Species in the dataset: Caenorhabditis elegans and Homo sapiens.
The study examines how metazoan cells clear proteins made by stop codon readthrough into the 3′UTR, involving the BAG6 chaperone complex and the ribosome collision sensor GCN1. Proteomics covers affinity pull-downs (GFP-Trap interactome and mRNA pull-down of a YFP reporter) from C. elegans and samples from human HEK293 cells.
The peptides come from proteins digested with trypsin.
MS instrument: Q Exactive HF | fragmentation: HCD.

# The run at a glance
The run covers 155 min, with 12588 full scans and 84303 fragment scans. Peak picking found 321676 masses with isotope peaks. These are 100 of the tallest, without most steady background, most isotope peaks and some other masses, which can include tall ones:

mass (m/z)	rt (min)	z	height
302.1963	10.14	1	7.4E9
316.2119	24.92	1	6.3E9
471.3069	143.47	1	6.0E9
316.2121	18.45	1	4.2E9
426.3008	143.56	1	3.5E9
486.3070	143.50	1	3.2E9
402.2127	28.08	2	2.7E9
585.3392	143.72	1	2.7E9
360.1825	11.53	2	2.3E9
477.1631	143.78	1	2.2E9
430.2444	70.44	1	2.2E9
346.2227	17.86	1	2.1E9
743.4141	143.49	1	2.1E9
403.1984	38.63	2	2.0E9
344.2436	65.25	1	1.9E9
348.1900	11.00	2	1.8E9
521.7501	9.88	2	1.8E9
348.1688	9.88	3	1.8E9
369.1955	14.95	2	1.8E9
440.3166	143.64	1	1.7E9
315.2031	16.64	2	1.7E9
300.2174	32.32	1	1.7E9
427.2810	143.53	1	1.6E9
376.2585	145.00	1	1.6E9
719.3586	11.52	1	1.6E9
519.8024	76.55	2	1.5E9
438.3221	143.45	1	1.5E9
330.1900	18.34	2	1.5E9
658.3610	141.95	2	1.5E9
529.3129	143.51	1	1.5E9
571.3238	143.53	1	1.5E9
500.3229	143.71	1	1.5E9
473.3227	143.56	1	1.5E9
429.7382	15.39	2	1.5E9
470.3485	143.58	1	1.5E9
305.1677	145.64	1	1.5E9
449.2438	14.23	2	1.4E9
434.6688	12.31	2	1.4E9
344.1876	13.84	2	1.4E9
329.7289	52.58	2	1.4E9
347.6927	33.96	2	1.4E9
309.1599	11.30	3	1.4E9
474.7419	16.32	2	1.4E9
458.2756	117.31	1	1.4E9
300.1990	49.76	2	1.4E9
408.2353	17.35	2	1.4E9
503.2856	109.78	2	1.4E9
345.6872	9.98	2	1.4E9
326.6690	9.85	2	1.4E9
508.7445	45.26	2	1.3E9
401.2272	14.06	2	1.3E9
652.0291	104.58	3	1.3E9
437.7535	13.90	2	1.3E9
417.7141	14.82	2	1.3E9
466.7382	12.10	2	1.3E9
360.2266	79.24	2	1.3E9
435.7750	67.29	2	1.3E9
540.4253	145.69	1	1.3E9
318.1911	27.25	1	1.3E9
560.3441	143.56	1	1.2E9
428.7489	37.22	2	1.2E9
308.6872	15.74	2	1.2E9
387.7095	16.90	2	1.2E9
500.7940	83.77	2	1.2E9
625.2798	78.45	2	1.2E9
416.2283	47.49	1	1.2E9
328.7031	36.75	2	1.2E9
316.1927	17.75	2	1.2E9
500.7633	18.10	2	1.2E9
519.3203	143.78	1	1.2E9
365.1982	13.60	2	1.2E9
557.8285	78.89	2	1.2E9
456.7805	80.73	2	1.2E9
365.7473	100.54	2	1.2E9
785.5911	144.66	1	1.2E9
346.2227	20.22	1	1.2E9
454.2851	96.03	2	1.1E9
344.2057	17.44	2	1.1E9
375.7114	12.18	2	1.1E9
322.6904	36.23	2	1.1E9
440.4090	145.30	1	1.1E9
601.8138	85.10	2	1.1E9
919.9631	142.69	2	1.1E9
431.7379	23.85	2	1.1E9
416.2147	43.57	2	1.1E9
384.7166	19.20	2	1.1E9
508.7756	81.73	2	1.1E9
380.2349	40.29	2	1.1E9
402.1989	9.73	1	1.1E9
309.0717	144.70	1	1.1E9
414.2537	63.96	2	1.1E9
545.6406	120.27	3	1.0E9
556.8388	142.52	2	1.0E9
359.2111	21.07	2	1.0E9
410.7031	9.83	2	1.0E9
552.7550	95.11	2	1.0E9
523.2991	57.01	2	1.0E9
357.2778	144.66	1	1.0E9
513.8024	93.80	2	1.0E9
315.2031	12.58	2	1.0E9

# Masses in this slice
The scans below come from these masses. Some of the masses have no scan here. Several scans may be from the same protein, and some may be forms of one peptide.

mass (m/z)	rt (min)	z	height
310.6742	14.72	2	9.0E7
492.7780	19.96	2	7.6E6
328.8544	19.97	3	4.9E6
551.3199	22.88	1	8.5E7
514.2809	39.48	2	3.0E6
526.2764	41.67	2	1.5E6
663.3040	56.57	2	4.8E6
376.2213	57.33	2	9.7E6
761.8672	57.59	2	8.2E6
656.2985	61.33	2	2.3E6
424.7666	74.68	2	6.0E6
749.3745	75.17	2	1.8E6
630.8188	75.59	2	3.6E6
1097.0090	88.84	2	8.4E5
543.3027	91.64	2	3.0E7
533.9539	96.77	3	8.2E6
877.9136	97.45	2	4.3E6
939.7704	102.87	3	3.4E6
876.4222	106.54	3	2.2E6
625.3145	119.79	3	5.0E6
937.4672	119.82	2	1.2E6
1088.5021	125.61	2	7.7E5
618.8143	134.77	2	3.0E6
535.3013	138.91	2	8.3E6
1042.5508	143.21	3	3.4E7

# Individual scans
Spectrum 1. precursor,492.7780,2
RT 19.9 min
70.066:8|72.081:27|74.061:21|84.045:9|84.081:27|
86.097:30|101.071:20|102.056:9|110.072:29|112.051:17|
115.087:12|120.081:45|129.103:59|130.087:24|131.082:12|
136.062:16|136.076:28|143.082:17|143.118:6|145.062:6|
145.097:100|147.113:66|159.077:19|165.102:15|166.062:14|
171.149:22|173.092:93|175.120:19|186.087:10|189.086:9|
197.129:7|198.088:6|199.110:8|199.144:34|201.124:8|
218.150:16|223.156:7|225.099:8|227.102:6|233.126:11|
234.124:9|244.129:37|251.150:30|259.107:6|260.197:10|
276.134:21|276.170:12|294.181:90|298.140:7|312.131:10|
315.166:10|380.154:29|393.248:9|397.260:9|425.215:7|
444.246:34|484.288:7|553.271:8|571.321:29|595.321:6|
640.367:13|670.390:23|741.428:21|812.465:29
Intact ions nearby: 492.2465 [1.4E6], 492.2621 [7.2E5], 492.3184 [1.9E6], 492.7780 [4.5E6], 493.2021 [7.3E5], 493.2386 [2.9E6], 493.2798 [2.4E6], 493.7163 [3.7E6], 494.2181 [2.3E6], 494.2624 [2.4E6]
Annotated peaks: 147.113 y1 +K, 260.197 y2 +L, 397.260 y3 +H, 484.288 y4 +S, 571.321 y5 +S, 670.390 y6 +V, 741.428 y7 +A, 812.465 y8 +A, 173.092 b2 +TA, 244.129 b3 +A, 315.166 b4 +A, 129.103 y1-H2O, 130.087 y1-NH3, 74.061 a1, 145.097 a2, 115.087 int. AA-CO, 143.082 int. AA, 223.156 int. HL-CO, 225.099 int. SH, 251.150 int. HL, 312.131 int. SSH, 425.215 int. SSHL, 72.081 immonium V, 84.081 immonium K-NH3, 86.097 immonium L/I, 110.072 immonium H
Best match: TAAAVSSHLK (99%)

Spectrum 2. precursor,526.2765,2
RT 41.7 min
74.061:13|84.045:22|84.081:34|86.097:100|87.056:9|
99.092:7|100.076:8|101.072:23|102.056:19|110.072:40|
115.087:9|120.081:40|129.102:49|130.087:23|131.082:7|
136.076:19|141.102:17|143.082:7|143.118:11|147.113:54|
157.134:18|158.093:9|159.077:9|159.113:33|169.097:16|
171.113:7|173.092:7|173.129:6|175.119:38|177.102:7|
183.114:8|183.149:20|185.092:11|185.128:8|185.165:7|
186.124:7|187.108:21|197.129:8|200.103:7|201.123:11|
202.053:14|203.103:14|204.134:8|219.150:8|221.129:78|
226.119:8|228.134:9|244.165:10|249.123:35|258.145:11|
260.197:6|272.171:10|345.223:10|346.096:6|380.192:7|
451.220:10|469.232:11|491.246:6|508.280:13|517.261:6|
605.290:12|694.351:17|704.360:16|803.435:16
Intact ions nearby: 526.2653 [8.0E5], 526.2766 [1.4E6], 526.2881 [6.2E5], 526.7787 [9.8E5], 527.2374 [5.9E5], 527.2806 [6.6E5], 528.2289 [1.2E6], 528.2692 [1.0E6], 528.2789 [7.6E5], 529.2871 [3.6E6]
Annotated peaks: 147.113 y1 +K, 491.246 y5, 605.290 y6 +N, 704.360 y7 +V, 803.435 y8 +V, 249.123 b2 +TF, 129.102 y1-H2O, 130.087 y1-NH3, 258.145 y2-H2O, 74.061 a1, 221.129 a2, 84.045 immonium E-H2O, 84.081 immonium K-NH3, 87.056 immonium N, 102.056 immonium E, 120.081 immonium F
Best match: TFVVNGSAEK (99%)

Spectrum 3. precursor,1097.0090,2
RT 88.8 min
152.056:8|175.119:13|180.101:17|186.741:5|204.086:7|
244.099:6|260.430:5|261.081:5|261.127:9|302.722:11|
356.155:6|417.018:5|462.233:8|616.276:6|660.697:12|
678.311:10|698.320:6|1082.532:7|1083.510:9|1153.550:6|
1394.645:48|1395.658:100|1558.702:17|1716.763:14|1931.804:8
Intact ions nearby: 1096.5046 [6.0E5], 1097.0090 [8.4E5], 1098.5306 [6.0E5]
Annotated peaks: 175.119 y1 +R, 462.233 y4 +TGE, 678.311 y6 +SE, 1082.532 y10, 1153.550 y11 +A, 1394.645 y14 +PGS, 261.127 b2 +LM(ox), 616.276 b6-H2O, 1395.658 y14 isotope
Best match: LM(ox)SQGTYPGSAGFTVSETGER isolated at M+2 (90%)

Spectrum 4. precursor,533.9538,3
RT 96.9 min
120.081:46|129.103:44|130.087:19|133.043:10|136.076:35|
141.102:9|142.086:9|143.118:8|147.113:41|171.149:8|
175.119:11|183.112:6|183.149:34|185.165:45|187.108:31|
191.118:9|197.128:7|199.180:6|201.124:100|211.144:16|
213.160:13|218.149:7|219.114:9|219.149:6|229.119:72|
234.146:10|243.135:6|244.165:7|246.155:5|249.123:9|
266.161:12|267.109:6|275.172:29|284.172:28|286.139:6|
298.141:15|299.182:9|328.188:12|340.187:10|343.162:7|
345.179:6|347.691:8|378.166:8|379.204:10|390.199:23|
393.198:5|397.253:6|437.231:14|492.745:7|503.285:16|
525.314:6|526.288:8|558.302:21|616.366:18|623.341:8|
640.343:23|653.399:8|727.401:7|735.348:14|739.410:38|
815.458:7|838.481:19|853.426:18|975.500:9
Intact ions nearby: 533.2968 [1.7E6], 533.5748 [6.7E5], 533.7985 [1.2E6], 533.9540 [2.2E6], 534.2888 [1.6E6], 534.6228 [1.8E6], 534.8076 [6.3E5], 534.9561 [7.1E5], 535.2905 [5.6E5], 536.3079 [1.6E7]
Annotated peaks: 147.113 y1 +K, 390.199 y3 +QD, 503.285 y4 +I, 975.500 y8, 229.119 b2 +DL, 739.410 b6, 129.103 y1-H2O, 130.087 y1-NH3, 201.124 a2
Best match: DLIPK(cm)NATWIQDK (70%)

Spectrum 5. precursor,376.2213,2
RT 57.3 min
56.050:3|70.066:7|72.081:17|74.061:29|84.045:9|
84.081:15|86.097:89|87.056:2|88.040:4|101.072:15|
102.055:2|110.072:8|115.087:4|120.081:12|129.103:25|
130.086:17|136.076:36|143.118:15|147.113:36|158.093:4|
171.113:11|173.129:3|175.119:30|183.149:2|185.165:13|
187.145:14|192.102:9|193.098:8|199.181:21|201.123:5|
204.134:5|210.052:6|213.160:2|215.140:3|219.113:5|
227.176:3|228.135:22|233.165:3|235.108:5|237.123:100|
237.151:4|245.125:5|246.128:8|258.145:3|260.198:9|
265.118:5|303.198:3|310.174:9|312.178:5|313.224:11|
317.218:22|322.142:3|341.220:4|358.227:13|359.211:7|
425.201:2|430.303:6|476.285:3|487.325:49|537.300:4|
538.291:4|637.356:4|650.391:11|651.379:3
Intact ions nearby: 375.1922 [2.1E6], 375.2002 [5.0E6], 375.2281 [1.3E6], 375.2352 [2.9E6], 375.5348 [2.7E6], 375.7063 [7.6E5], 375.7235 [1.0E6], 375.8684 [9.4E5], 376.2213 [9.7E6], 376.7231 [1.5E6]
Annotated peaks: 147.113 y1 +K, 317.218 y3 +VA, 430.303 y4 +L, 487.325 y5 +G, 650.391 y6 +Y, 265.118 b2 +TY, 322.142 b3 +G, 129.103 y1-H2O, 130.086 y1-NH3, 201.123 y2-NH3, 74.061 a1, 237.123 a2, 143.118 int. GL-CO, 171.113 int. GL, 185.165 int. LV-CO, 213.160 int. LV, 341.220 int. GLVA, 72.081 immonium V, 84.081 immonium K-NH3, 86.097 immonium L/I, 136.076 immonium Y
Best match: TYGLVAK (80%)

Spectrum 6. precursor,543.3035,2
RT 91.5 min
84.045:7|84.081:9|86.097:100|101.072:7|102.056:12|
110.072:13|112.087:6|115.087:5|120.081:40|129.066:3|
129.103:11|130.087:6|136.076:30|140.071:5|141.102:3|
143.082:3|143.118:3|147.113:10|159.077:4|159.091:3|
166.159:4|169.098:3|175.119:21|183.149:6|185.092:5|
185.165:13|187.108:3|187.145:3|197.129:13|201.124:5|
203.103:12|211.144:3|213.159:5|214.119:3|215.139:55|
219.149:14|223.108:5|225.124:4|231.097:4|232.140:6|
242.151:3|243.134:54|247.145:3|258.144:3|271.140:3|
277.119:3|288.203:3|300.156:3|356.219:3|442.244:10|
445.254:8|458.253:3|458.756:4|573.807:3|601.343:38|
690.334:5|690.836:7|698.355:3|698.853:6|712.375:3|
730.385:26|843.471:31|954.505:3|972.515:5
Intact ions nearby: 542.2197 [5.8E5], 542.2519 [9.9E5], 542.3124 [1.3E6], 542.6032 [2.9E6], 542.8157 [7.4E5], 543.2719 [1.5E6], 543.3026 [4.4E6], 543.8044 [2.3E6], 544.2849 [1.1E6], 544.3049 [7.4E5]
Annotated peaks: 175.119 y1 +R, 232.140 y2 +G, 445.254 y4 +NV, 601.343 y6 +GV, 730.385 y7 +E, 843.471 y8 +L, 972.515 y9 +E, 243.134 b2 +LE, 356.219 b3 +L, 712.375 y7-H2O, 954.505 y9-H2O, 225.124 b2-H2O, 215.139 a2, 214.119 int. VN, 271.140 int. GVN, 300.156 int. LEG, 84.045 immonium E-H2O, 86.097 immonium L/I, 102.056 immonium E, 112.087 immonium R-NH3
Best match: LELEGVNVGR (99%)

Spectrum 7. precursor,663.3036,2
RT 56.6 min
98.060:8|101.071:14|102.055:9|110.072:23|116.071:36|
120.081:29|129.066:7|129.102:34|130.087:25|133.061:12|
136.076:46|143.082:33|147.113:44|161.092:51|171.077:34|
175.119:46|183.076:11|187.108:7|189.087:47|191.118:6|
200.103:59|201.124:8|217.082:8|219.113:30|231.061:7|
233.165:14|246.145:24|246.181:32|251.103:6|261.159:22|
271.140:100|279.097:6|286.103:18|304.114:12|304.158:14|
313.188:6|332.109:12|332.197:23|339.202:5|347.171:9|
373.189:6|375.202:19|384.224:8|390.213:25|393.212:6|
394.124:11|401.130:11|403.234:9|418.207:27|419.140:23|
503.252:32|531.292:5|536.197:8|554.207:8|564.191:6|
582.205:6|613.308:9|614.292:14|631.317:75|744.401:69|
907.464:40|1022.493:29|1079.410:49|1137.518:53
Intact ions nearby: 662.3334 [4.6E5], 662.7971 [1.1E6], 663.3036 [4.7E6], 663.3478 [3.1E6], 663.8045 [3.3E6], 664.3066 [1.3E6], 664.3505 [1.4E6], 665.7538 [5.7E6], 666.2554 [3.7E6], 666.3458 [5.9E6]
Annotated peaks: 175.119 y1 +R, 375.202 y3 +AE, 631.317 y5 +QQ, 744.401 y6 +L, 907.464 y7 +Y, 1022.493 y8 +D, 1137.518 y9 +D, 189.087 b2 +ST, 304.114 b3 +D, 419.140 b4 +D, 582.205 b5 +Y, 613.308 y5-H2O, 614.292 y5-NH3, 171.077 b2-H2O, 286.103 b3-H2O, 401.130 b4-H2O, 564.191 b5-H2O, 161.092 a2, 554.207 a5, 200.103 int. QA, 217.082 int. TD, 231.061 int. DD, 251.103 int. DY-CO, 279.097 int. DY, 332.109 int. TDD, 394.124 int. DDY, 101.071 immonium Q, 102.055 immonium E, 136.076 immonium Y
Best match: STDDYLQQAER (99%)

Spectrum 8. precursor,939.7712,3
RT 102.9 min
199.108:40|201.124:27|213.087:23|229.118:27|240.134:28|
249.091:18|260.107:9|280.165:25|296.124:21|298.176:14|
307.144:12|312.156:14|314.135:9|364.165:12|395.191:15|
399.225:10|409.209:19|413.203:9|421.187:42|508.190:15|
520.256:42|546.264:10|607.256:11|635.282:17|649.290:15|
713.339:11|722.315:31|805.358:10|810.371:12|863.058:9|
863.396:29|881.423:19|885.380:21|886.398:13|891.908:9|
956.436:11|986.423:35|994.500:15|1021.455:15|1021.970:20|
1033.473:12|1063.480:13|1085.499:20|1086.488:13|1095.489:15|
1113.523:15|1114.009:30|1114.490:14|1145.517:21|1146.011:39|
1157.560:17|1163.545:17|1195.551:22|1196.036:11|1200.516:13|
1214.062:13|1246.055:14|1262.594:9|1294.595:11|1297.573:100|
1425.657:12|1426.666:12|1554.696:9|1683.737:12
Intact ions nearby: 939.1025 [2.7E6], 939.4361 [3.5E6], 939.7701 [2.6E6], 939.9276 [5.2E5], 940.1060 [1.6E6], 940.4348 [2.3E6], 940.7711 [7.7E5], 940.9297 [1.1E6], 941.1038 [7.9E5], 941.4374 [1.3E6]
Annotated peaks: -
Best match: no peptide assigned

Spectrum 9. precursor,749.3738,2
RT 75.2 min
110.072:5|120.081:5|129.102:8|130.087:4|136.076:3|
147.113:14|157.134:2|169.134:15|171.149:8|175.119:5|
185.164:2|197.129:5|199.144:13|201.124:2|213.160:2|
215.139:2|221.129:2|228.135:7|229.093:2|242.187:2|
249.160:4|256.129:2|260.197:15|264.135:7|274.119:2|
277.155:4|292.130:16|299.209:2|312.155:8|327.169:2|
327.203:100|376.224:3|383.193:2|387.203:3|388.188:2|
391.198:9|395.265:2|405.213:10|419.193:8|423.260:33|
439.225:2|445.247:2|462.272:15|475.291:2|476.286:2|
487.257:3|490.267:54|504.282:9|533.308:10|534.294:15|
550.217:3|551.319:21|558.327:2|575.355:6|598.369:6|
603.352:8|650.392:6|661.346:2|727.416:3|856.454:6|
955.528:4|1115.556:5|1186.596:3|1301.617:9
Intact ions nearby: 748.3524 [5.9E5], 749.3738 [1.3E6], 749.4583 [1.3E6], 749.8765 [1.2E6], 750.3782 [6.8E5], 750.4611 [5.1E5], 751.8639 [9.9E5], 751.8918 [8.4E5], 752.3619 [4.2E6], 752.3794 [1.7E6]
Annotated peaks: 175.119 y1 +R, 598.369 y5, 727.416 y6 +E, 856.454 y7 +E, 955.528 y8 +V, 1115.556 y9 +C(cam), 1186.596 y10 +A, 1301.617 y11 +D, 197.129 b2 +PV, 312.155 b3 +D, 383.193 b4 +A, 169.134 a2
Best match: PVDAC(cam)VEEPQVVR (90%)

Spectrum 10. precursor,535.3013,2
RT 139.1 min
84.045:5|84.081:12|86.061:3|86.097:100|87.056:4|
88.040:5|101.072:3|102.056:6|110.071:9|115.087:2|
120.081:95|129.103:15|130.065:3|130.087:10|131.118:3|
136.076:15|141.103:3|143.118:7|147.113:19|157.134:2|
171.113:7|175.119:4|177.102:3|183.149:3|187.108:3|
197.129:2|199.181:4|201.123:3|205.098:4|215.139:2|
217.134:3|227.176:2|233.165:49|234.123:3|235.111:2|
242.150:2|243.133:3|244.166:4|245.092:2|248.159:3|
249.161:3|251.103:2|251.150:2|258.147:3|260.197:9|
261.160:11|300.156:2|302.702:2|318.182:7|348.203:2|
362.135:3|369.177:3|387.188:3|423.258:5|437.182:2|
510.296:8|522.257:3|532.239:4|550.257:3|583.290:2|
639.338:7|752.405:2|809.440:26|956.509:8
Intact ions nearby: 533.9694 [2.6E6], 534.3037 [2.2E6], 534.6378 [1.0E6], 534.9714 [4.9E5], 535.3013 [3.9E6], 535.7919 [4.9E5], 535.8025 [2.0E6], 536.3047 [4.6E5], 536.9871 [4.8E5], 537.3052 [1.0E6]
Annotated peaks: 147.113 y1 +K, 260.197 y2 +L, 423.258 y3 +Y, 510.296 y4 +S, 639.338 y5 +E, 809.440 y7 +GI, 956.509 y8 +F, 261.160 b2 +LF, 318.182 b3 +G, 129.103 y1-H2O, 130.087 y1-NH3, 233.165 a2, 143.118 int. GI-CO, 171.113 int. GI, 177.102 int. FG-CO, 205.098 int. FG, 215.139 int. IE-CO, 243.133 int. IE, 251.103 int. SY, 300.156 int. GIE, 387.188 int. GIES, 84.045 immonium E-H2O, 84.081 immonium K-NH3, 86.097 immonium L/I, 102.056 immonium E, 120.081 immonium F, 136.076 immonium Y
Best match: LFGIESYLK (99%)

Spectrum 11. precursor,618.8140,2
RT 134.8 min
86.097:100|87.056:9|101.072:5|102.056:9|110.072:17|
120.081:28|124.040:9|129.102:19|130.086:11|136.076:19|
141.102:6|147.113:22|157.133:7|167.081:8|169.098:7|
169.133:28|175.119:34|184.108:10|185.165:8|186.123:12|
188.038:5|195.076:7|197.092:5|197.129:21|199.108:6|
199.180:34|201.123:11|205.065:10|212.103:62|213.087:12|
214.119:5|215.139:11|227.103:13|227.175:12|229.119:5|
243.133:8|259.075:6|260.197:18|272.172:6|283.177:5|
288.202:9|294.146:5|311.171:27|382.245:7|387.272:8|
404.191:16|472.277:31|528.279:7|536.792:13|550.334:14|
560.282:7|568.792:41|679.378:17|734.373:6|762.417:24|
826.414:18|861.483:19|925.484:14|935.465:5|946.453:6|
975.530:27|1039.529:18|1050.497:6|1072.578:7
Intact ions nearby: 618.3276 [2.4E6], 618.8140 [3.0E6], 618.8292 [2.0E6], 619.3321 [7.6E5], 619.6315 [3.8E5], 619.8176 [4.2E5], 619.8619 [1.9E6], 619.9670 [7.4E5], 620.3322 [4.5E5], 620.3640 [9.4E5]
Annotated peaks: 147.113 y1 +K, 260.197 y2 +L, 472.277 y4 +PD, 734.373 y6 +FD, 227.175 b2 +IL, 129.102 y1-H2O, 130.086 y1-NH3, 946.453 y8-CH4SO, 199.180 a2, 86.097 immonium L/I, 102.056 immonium E, 120.081 immonium F
Best match: ILEM(ox)FDPDLK (99%)
Probably mixed in: VPNVM(ox)EYVIR (2+, m/z 618.33): 175.119 y1, 197.129 b2, 288.202 y2, 311.171 b3, 387.272 y3, 550.334 y4, 679.378 y5, 826.414 y6, 925.484 y7, 1039.529 y8

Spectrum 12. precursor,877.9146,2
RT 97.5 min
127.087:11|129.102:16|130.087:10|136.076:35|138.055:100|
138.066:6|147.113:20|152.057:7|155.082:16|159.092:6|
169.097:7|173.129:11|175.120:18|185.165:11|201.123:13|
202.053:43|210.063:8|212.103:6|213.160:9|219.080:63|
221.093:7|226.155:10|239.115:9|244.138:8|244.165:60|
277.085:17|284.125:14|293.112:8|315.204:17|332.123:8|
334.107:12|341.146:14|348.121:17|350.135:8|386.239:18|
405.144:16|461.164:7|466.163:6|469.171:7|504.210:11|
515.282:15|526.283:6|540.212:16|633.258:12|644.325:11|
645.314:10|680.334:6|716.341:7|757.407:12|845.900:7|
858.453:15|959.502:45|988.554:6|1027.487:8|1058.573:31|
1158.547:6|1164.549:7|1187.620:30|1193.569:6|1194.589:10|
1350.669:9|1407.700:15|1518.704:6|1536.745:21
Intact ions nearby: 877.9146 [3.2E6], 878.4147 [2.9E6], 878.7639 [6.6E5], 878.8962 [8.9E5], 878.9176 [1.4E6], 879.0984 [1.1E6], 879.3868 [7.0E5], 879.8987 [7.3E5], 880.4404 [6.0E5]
Annotated peaks: 147.113 y1 +K, 244.165 y2 +P, 315.204 y3 +A, 386.239 y4 +A, 515.282 y5 +E, 644.325 y6 +E, 757.407 y7 +L, 858.453 y8 +T, 959.502 y9 +T, 1058.573 y10 +V, 1187.620 y11 +E, 1350.669 y12 +Y, 1407.700 y13 +G, 1536.745 y14 +E, 219.080 b2 +AM(ox), 348.121 b3 +E, 405.144 b4 +G, 129.102 y1-H2O, 130.087 y1-NH3, 226.155 y2-H2O, 155.082 b2-CH4SO, 284.125 b3-CH4SO, 341.146 b4-CH4SO, 504.210 b5-CH4SO, 169.097 int. AP, 173.129 int. VT-CO, 201.123 int. VT, 221.093 int. GY, 277.085 int. M(ox)E, 293.112 int. YE, 332.123 int. EGY-H2O, 334.107 int. M(ox)EG, 350.135 int. EGY, 136.076 immonium Y
Best match: AM(ox)EGYEVTTLEEAAPK (99%)

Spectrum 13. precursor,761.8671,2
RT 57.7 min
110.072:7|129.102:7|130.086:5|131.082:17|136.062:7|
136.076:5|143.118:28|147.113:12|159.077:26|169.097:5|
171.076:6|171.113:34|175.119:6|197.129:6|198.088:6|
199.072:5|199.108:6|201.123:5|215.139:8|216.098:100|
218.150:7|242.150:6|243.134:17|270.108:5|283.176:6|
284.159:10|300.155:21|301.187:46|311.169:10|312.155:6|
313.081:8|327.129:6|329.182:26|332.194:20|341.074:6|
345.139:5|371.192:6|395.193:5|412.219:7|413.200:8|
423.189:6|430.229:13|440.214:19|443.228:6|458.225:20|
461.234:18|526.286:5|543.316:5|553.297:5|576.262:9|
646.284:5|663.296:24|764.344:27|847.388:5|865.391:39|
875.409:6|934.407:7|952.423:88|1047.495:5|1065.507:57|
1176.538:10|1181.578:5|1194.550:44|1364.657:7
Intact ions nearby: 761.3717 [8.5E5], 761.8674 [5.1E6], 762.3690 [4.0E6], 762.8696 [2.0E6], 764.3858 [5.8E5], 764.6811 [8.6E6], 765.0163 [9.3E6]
Annotated peaks: 147.113 y1 +K, 218.150 y2 +A, 332.194 y3 +N, 461.234 y4 +E, 576.262 y5 +D, 663.296 y6 +S, 764.344 y7 +T, 865.391 y8 +T, 952.423 y9 +S, 1065.507 y10 +L, 1194.550 y11 +E, 1364.657 y13 +GL, 159.077 b2 +SA, 216.098 b3 +G, 329.182 b4 +L, 458.225 b5 +E, 129.102 y1-H2O, 130.086 y1-NH3, 201.123 y2-NH3, 443.228 y4-H2O, 847.388 y8-H2O, 934.407 y9-H2O, 1047.495 y10-H2O, 1176.538 y11-H2O, 198.088 b3-H2O, 311.169 b4-H2O, 440.214 b5-H2O, 553.297 b6-H2O, 131.082 a2, 301.187 a4, 430.229 a5, 143.118 int. GL-CO, 171.113 int. GL, 215.139 int. LE-CO, 242.150 int. AGL, 243.134 int. LE, 300.155 int. GLE, 371.192 int. AGLE
Best match: SAGLELSTTSDENAK (99%)

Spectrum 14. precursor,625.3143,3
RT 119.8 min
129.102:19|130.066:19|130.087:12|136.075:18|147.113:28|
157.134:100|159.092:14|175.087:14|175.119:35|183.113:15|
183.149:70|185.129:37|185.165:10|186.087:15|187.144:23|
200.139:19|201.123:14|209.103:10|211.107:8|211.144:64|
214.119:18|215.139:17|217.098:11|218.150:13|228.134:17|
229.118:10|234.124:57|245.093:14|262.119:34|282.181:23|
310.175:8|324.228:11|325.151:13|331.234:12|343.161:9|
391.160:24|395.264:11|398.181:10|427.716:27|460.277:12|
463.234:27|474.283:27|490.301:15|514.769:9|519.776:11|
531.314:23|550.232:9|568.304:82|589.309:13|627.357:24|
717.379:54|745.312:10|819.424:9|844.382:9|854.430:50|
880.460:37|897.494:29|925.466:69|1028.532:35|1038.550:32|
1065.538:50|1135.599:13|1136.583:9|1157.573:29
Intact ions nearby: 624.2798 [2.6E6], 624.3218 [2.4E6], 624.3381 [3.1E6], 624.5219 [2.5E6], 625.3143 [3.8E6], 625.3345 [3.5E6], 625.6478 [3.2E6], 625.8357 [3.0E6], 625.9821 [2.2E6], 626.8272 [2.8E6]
Annotated peaks: 175.119 y1 +R, 490.301 y4 +TLT, 627.357 y5 +H, 897.494 y8 +GNV, 1028.532 y9 +M, 514.769 y9++, 1157.573 y10 +E, 262.119 b2 +NF, 391.160 b3 +E, 245.093 b2-NH3, 234.124 a2, 325.151 int. EVN-H2O, 343.161 int. EVN
Best match: NFEVNLEMGNVHTLTR (99%)

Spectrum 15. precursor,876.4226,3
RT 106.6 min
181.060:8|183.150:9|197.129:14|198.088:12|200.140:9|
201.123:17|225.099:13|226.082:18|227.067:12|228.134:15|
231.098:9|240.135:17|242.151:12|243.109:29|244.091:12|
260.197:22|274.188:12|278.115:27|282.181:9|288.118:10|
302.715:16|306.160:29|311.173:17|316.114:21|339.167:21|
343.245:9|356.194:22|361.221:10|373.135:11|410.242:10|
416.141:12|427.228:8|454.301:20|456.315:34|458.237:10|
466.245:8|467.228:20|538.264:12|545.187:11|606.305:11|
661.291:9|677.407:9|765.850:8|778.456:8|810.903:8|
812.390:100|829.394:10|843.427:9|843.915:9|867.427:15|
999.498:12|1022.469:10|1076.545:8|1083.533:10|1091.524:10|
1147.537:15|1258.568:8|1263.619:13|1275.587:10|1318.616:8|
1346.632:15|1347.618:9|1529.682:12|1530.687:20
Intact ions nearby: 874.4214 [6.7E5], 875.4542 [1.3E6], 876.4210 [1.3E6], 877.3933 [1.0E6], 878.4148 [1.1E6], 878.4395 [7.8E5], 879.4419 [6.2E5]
Annotated peaks: -
Best match: no peptide assigned

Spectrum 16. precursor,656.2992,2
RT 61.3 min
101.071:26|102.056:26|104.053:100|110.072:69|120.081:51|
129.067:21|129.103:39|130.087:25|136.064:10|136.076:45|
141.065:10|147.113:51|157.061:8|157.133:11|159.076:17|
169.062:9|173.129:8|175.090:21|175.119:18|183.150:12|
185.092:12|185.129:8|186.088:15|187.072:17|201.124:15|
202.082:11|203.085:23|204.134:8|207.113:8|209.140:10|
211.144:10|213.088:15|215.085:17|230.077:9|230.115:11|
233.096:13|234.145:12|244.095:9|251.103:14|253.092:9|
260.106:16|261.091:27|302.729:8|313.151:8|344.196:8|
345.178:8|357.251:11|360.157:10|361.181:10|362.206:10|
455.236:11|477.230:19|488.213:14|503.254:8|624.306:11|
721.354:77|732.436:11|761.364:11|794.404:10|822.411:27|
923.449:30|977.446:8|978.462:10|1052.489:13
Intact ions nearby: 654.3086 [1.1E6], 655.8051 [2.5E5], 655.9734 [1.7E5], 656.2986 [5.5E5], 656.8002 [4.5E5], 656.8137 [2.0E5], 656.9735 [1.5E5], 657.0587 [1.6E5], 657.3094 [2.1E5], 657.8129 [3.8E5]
Annotated peaks: 147.113 y1 +K, 234.145 y2 +S, 362.206 y3 +Q, 477.230 y4 +D, 624.306 y5 +F, 721.354 y6 +P, 361.181 y6++, 822.411 y7 +T, 923.449 y8 +T, 1052.489 y9 +E, 129.067 b2 +GA, 260.106 b3 +M, 129.103 y1-H2O, 130.087 y1-NH3, 344.196 y3-H2O, 345.178 y3-NH3, 101.071 a2, 175.090 int. AM-CO, 203.085 int. AM, 233.096 int. ME-CO, 244.095 int. DQ, 261.091 int. ME, 360.157 int. PFD, 488.213 int. PFDQ, 102.056 immonium E, 104.053 immonium M, 120.081 immonium F
Best match: GAMETTPFDQSK (99%)

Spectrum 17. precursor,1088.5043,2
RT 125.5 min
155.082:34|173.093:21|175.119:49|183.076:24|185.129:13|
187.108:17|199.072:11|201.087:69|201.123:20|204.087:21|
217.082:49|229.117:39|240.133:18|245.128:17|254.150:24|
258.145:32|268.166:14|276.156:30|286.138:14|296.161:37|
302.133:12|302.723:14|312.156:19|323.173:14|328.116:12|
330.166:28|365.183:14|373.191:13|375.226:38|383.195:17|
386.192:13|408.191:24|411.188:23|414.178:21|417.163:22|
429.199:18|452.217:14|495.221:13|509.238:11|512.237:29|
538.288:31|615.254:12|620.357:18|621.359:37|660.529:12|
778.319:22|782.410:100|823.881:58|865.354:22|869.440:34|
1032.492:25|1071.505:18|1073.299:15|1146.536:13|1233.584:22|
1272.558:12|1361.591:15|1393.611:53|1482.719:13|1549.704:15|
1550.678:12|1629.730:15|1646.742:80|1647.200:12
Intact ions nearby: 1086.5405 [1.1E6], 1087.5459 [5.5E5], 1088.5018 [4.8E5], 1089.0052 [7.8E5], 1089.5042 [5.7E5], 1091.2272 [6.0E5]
Annotated peaks: 276.156 y2 +EK, 375.226 y3 +V, 538.288 y4 +Y, 782.410 y6 +PF, 869.440 y7 +S, 1146.536 y9 +NY, 1233.584 y10 +S, 1393.611 y11 +C(cam), 1549.704 y13 +GV, 1646.742 y14 +P, 823.881 y14++, 201.087 b2 +EA, 429.199 b4 +LD, 258.145 y2-H2O, 1629.730 y14-NH3, 183.076 b2-H2O, 296.161 b3-H2O, 411.188 b4-H2O, 512.237 b5-H2O, 173.093 a2, 155.082 int. PG, 185.129 int. AL, 199.072 int. DT-H2O, 201.123 int. LD-CO, 217.082 int. DT, 229.117 int. LD, 245.128 int. PF, 254.150 int. PGV, 312.156 int. LDT-H2O, 330.166 int. LDT, 408.191 int. PFY, 414.178 int. PGVC(cam), 495.221 int. YSPF, 615.254 int. PGVC(cam)SN
Best match: EALDTPGVC(cam)SNYSPFYVEK (99%)

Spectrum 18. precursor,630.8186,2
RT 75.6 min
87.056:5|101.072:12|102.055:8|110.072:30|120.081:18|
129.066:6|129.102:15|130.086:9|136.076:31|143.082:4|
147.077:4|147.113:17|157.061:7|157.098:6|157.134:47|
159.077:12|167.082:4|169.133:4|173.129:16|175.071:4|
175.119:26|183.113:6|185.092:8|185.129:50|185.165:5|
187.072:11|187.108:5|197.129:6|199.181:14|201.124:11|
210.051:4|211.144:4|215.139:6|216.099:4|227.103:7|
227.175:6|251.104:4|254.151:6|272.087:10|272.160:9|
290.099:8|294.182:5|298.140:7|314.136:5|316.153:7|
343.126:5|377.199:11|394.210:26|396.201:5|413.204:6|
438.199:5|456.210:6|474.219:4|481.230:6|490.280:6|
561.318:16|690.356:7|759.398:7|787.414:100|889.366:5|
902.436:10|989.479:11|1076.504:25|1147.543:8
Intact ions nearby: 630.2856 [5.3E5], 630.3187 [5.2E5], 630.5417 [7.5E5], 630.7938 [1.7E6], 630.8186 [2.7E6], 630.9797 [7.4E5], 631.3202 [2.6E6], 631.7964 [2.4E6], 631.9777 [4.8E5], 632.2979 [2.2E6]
Annotated peaks: 175.119 y1 +R, 377.199 y3 +MA, 490.280 y4 +I, 561.318 y5 +A, 690.356 y6 +E, 787.414 y7 +P, 394.210 y7++, 902.436 y8 +D, 989.479 y9 +S, 1076.504 y10 +S, 1147.543 y11 +A, 185.129 b2 +LA, 272.160 b3 +S, 474.219 b5 +SD, 254.151 b3-H2O, 456.210 b5-H2O, 157.134 a2, 147.077 int. SS-CO, 157.061 int. SS-H2O, 159.077 int. AS, 175.071 int. SS, 227.103 int. PE, 272.087 int. SSD-H2O, 290.099 int. SSD, 298.140 int. PEA, 102.055 immonium E
Best match: LASSDPEAIMAR (99%)

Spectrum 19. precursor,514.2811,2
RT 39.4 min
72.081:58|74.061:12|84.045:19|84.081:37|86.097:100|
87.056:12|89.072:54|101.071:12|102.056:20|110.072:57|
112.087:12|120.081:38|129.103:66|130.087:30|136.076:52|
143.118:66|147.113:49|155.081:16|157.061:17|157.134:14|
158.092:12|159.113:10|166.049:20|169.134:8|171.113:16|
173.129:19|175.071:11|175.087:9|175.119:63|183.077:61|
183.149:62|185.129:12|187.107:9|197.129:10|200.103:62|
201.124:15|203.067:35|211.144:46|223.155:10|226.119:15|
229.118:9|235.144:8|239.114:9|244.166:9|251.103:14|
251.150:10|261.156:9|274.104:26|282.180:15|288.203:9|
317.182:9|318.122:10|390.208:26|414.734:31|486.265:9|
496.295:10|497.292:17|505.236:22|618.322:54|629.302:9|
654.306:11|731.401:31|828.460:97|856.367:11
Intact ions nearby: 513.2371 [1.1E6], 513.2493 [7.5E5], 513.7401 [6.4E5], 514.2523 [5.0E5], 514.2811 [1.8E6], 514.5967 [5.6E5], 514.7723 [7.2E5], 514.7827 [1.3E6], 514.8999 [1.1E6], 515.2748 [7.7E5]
Annotated peaks: 175.119 y1 +R, 390.208 y3 +NT, 505.236 y4 +D, 618.322 y5 +I, 731.401 y6 +L, 828.460 y7 +P, 414.734 y7++, 200.103 b2 +AQ, 158.092 y1-NH3, 183.077 b2-NH3, 74.061 immonium T, 84.045 immonium Q-NH3, 86.097 immonium L/I, 87.056 immonium N, 101.071 immonium Q, 112.087 immonium R-NH3
Best match: AQPLIDNTR (99%)

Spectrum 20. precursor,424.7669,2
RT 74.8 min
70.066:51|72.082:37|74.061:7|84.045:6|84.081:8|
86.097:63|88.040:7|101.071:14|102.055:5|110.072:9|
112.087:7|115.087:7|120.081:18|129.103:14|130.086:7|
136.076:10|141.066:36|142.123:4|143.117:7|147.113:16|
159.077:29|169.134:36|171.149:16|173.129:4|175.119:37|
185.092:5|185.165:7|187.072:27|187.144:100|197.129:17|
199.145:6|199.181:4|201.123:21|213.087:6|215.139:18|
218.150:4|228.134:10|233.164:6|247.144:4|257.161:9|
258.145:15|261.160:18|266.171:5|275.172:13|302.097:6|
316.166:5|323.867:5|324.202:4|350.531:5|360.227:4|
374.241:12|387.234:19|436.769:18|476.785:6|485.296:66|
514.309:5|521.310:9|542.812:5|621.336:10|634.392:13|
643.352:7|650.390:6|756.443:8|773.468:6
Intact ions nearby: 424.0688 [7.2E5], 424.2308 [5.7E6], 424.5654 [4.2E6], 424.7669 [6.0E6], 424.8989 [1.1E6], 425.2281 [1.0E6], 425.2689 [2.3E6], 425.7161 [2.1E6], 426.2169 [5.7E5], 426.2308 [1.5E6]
Annotated peaks: 147.113 y1 +K, 275.172 y2 +Q, 374.241 y3 +V, 521.310 y4 +F, 261.160 y4++, 634.392 y5 +I, 215.139 b2 +TI, 129.103 y1-H2O, 130.086 y1-NH3, 257.161 y2-H2O, 258.145 y2-NH3, 197.129 b2-H2O, 74.061 a1, 187.144 a2, 360.227 int. IFV, 72.082 immonium V, 84.045 immonium Q-NH3, 84.081 immonium K-NH3, 86.097 immonium L/I, 101.071 immonium Q, 120.081 immonium F
Best match: TIIFVQK (95%)

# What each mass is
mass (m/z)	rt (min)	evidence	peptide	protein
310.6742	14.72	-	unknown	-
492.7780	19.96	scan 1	TAAAVSSHLK	sqrd-1
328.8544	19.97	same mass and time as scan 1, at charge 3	TAAAVSSHLK	sqrd-1
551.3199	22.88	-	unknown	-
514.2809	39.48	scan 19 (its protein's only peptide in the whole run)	AQPLIDNTR	lin-65 (rests on one peptide)
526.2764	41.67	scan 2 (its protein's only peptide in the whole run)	TFVVNGSAEK	slc-25a46 (rests on one peptide)
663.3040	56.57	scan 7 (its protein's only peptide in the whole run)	STDDYLQQAER	pes-23 (rests on one peptide)
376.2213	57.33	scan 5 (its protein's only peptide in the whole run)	TYGLVAK (uncertain)	VWA3B, if the peptide is right (rests on one peptide)
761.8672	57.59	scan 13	SAGLELSTTSDENAK	Tetratricopeptide repeat protein 38 (Q9XW02)
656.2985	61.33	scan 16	GAMETTPFDQSK	sqrd-1
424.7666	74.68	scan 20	TIIFVQK	rde-12
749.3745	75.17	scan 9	PVDAC(cam)VEEPQVVR	coq-8
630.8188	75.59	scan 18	LASSDPEAIMAR	Tetratricopeptide repeat protein 38 (Q9XW02)
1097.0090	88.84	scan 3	LM(ox)SQGTYPGSAGFTVSETGER isolated at M+2	coq-8
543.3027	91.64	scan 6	LELEGVNVGR	Tetratricopeptide repeat protein 38 (Q9XW02)
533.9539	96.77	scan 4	DLIPK(cm)NATWIQDK (uncertain)	sqrd-1, if the peptide is right
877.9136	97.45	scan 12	AM(ox)EGYEVTTLEEAAPK	ahcy-1
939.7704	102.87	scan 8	unknown	-
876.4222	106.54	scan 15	unknown	-
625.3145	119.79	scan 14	NFEVNLEMGNVHTLTR	coq-8
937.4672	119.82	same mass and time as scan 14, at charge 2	NFEVNLEMGNVHTLTR	coq-8
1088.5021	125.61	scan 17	EALDTPGVC(cam)SNYSPFYVEK	sqrd-1
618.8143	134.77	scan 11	ILEM(ox)FDPDLK	CUB_2 domain-containing protein (Q9N4X1)
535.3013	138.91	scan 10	LFGIESYLK	sqrd-1
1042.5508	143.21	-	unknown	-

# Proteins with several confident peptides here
- Scans 1, 10, 16 and 17: 4 peptides of FAD/NAD(P)-binding domain-containing protein (sqrd-1, O62133). These scans cover residues 127-145, 253-261, 366-375 and 418-429 of its 471 residues. Scan 4 may belong here too.
- Scans 3, 9 and 14: 3 peptides of Atypical kinase coq-8, mitochondrial (coq-8, Q18486). These scans cover residues 100-120, 285-300 and 551-563 of its 755 residues.
- Scans 6, 13 and 18: 3 peptides of Tetratricopeptide repeat protein 38 (CELE_Y54G11A.4, Q9XW02). These scans cover residues 17-31, 59-70 and 295-304 of its 460 residues.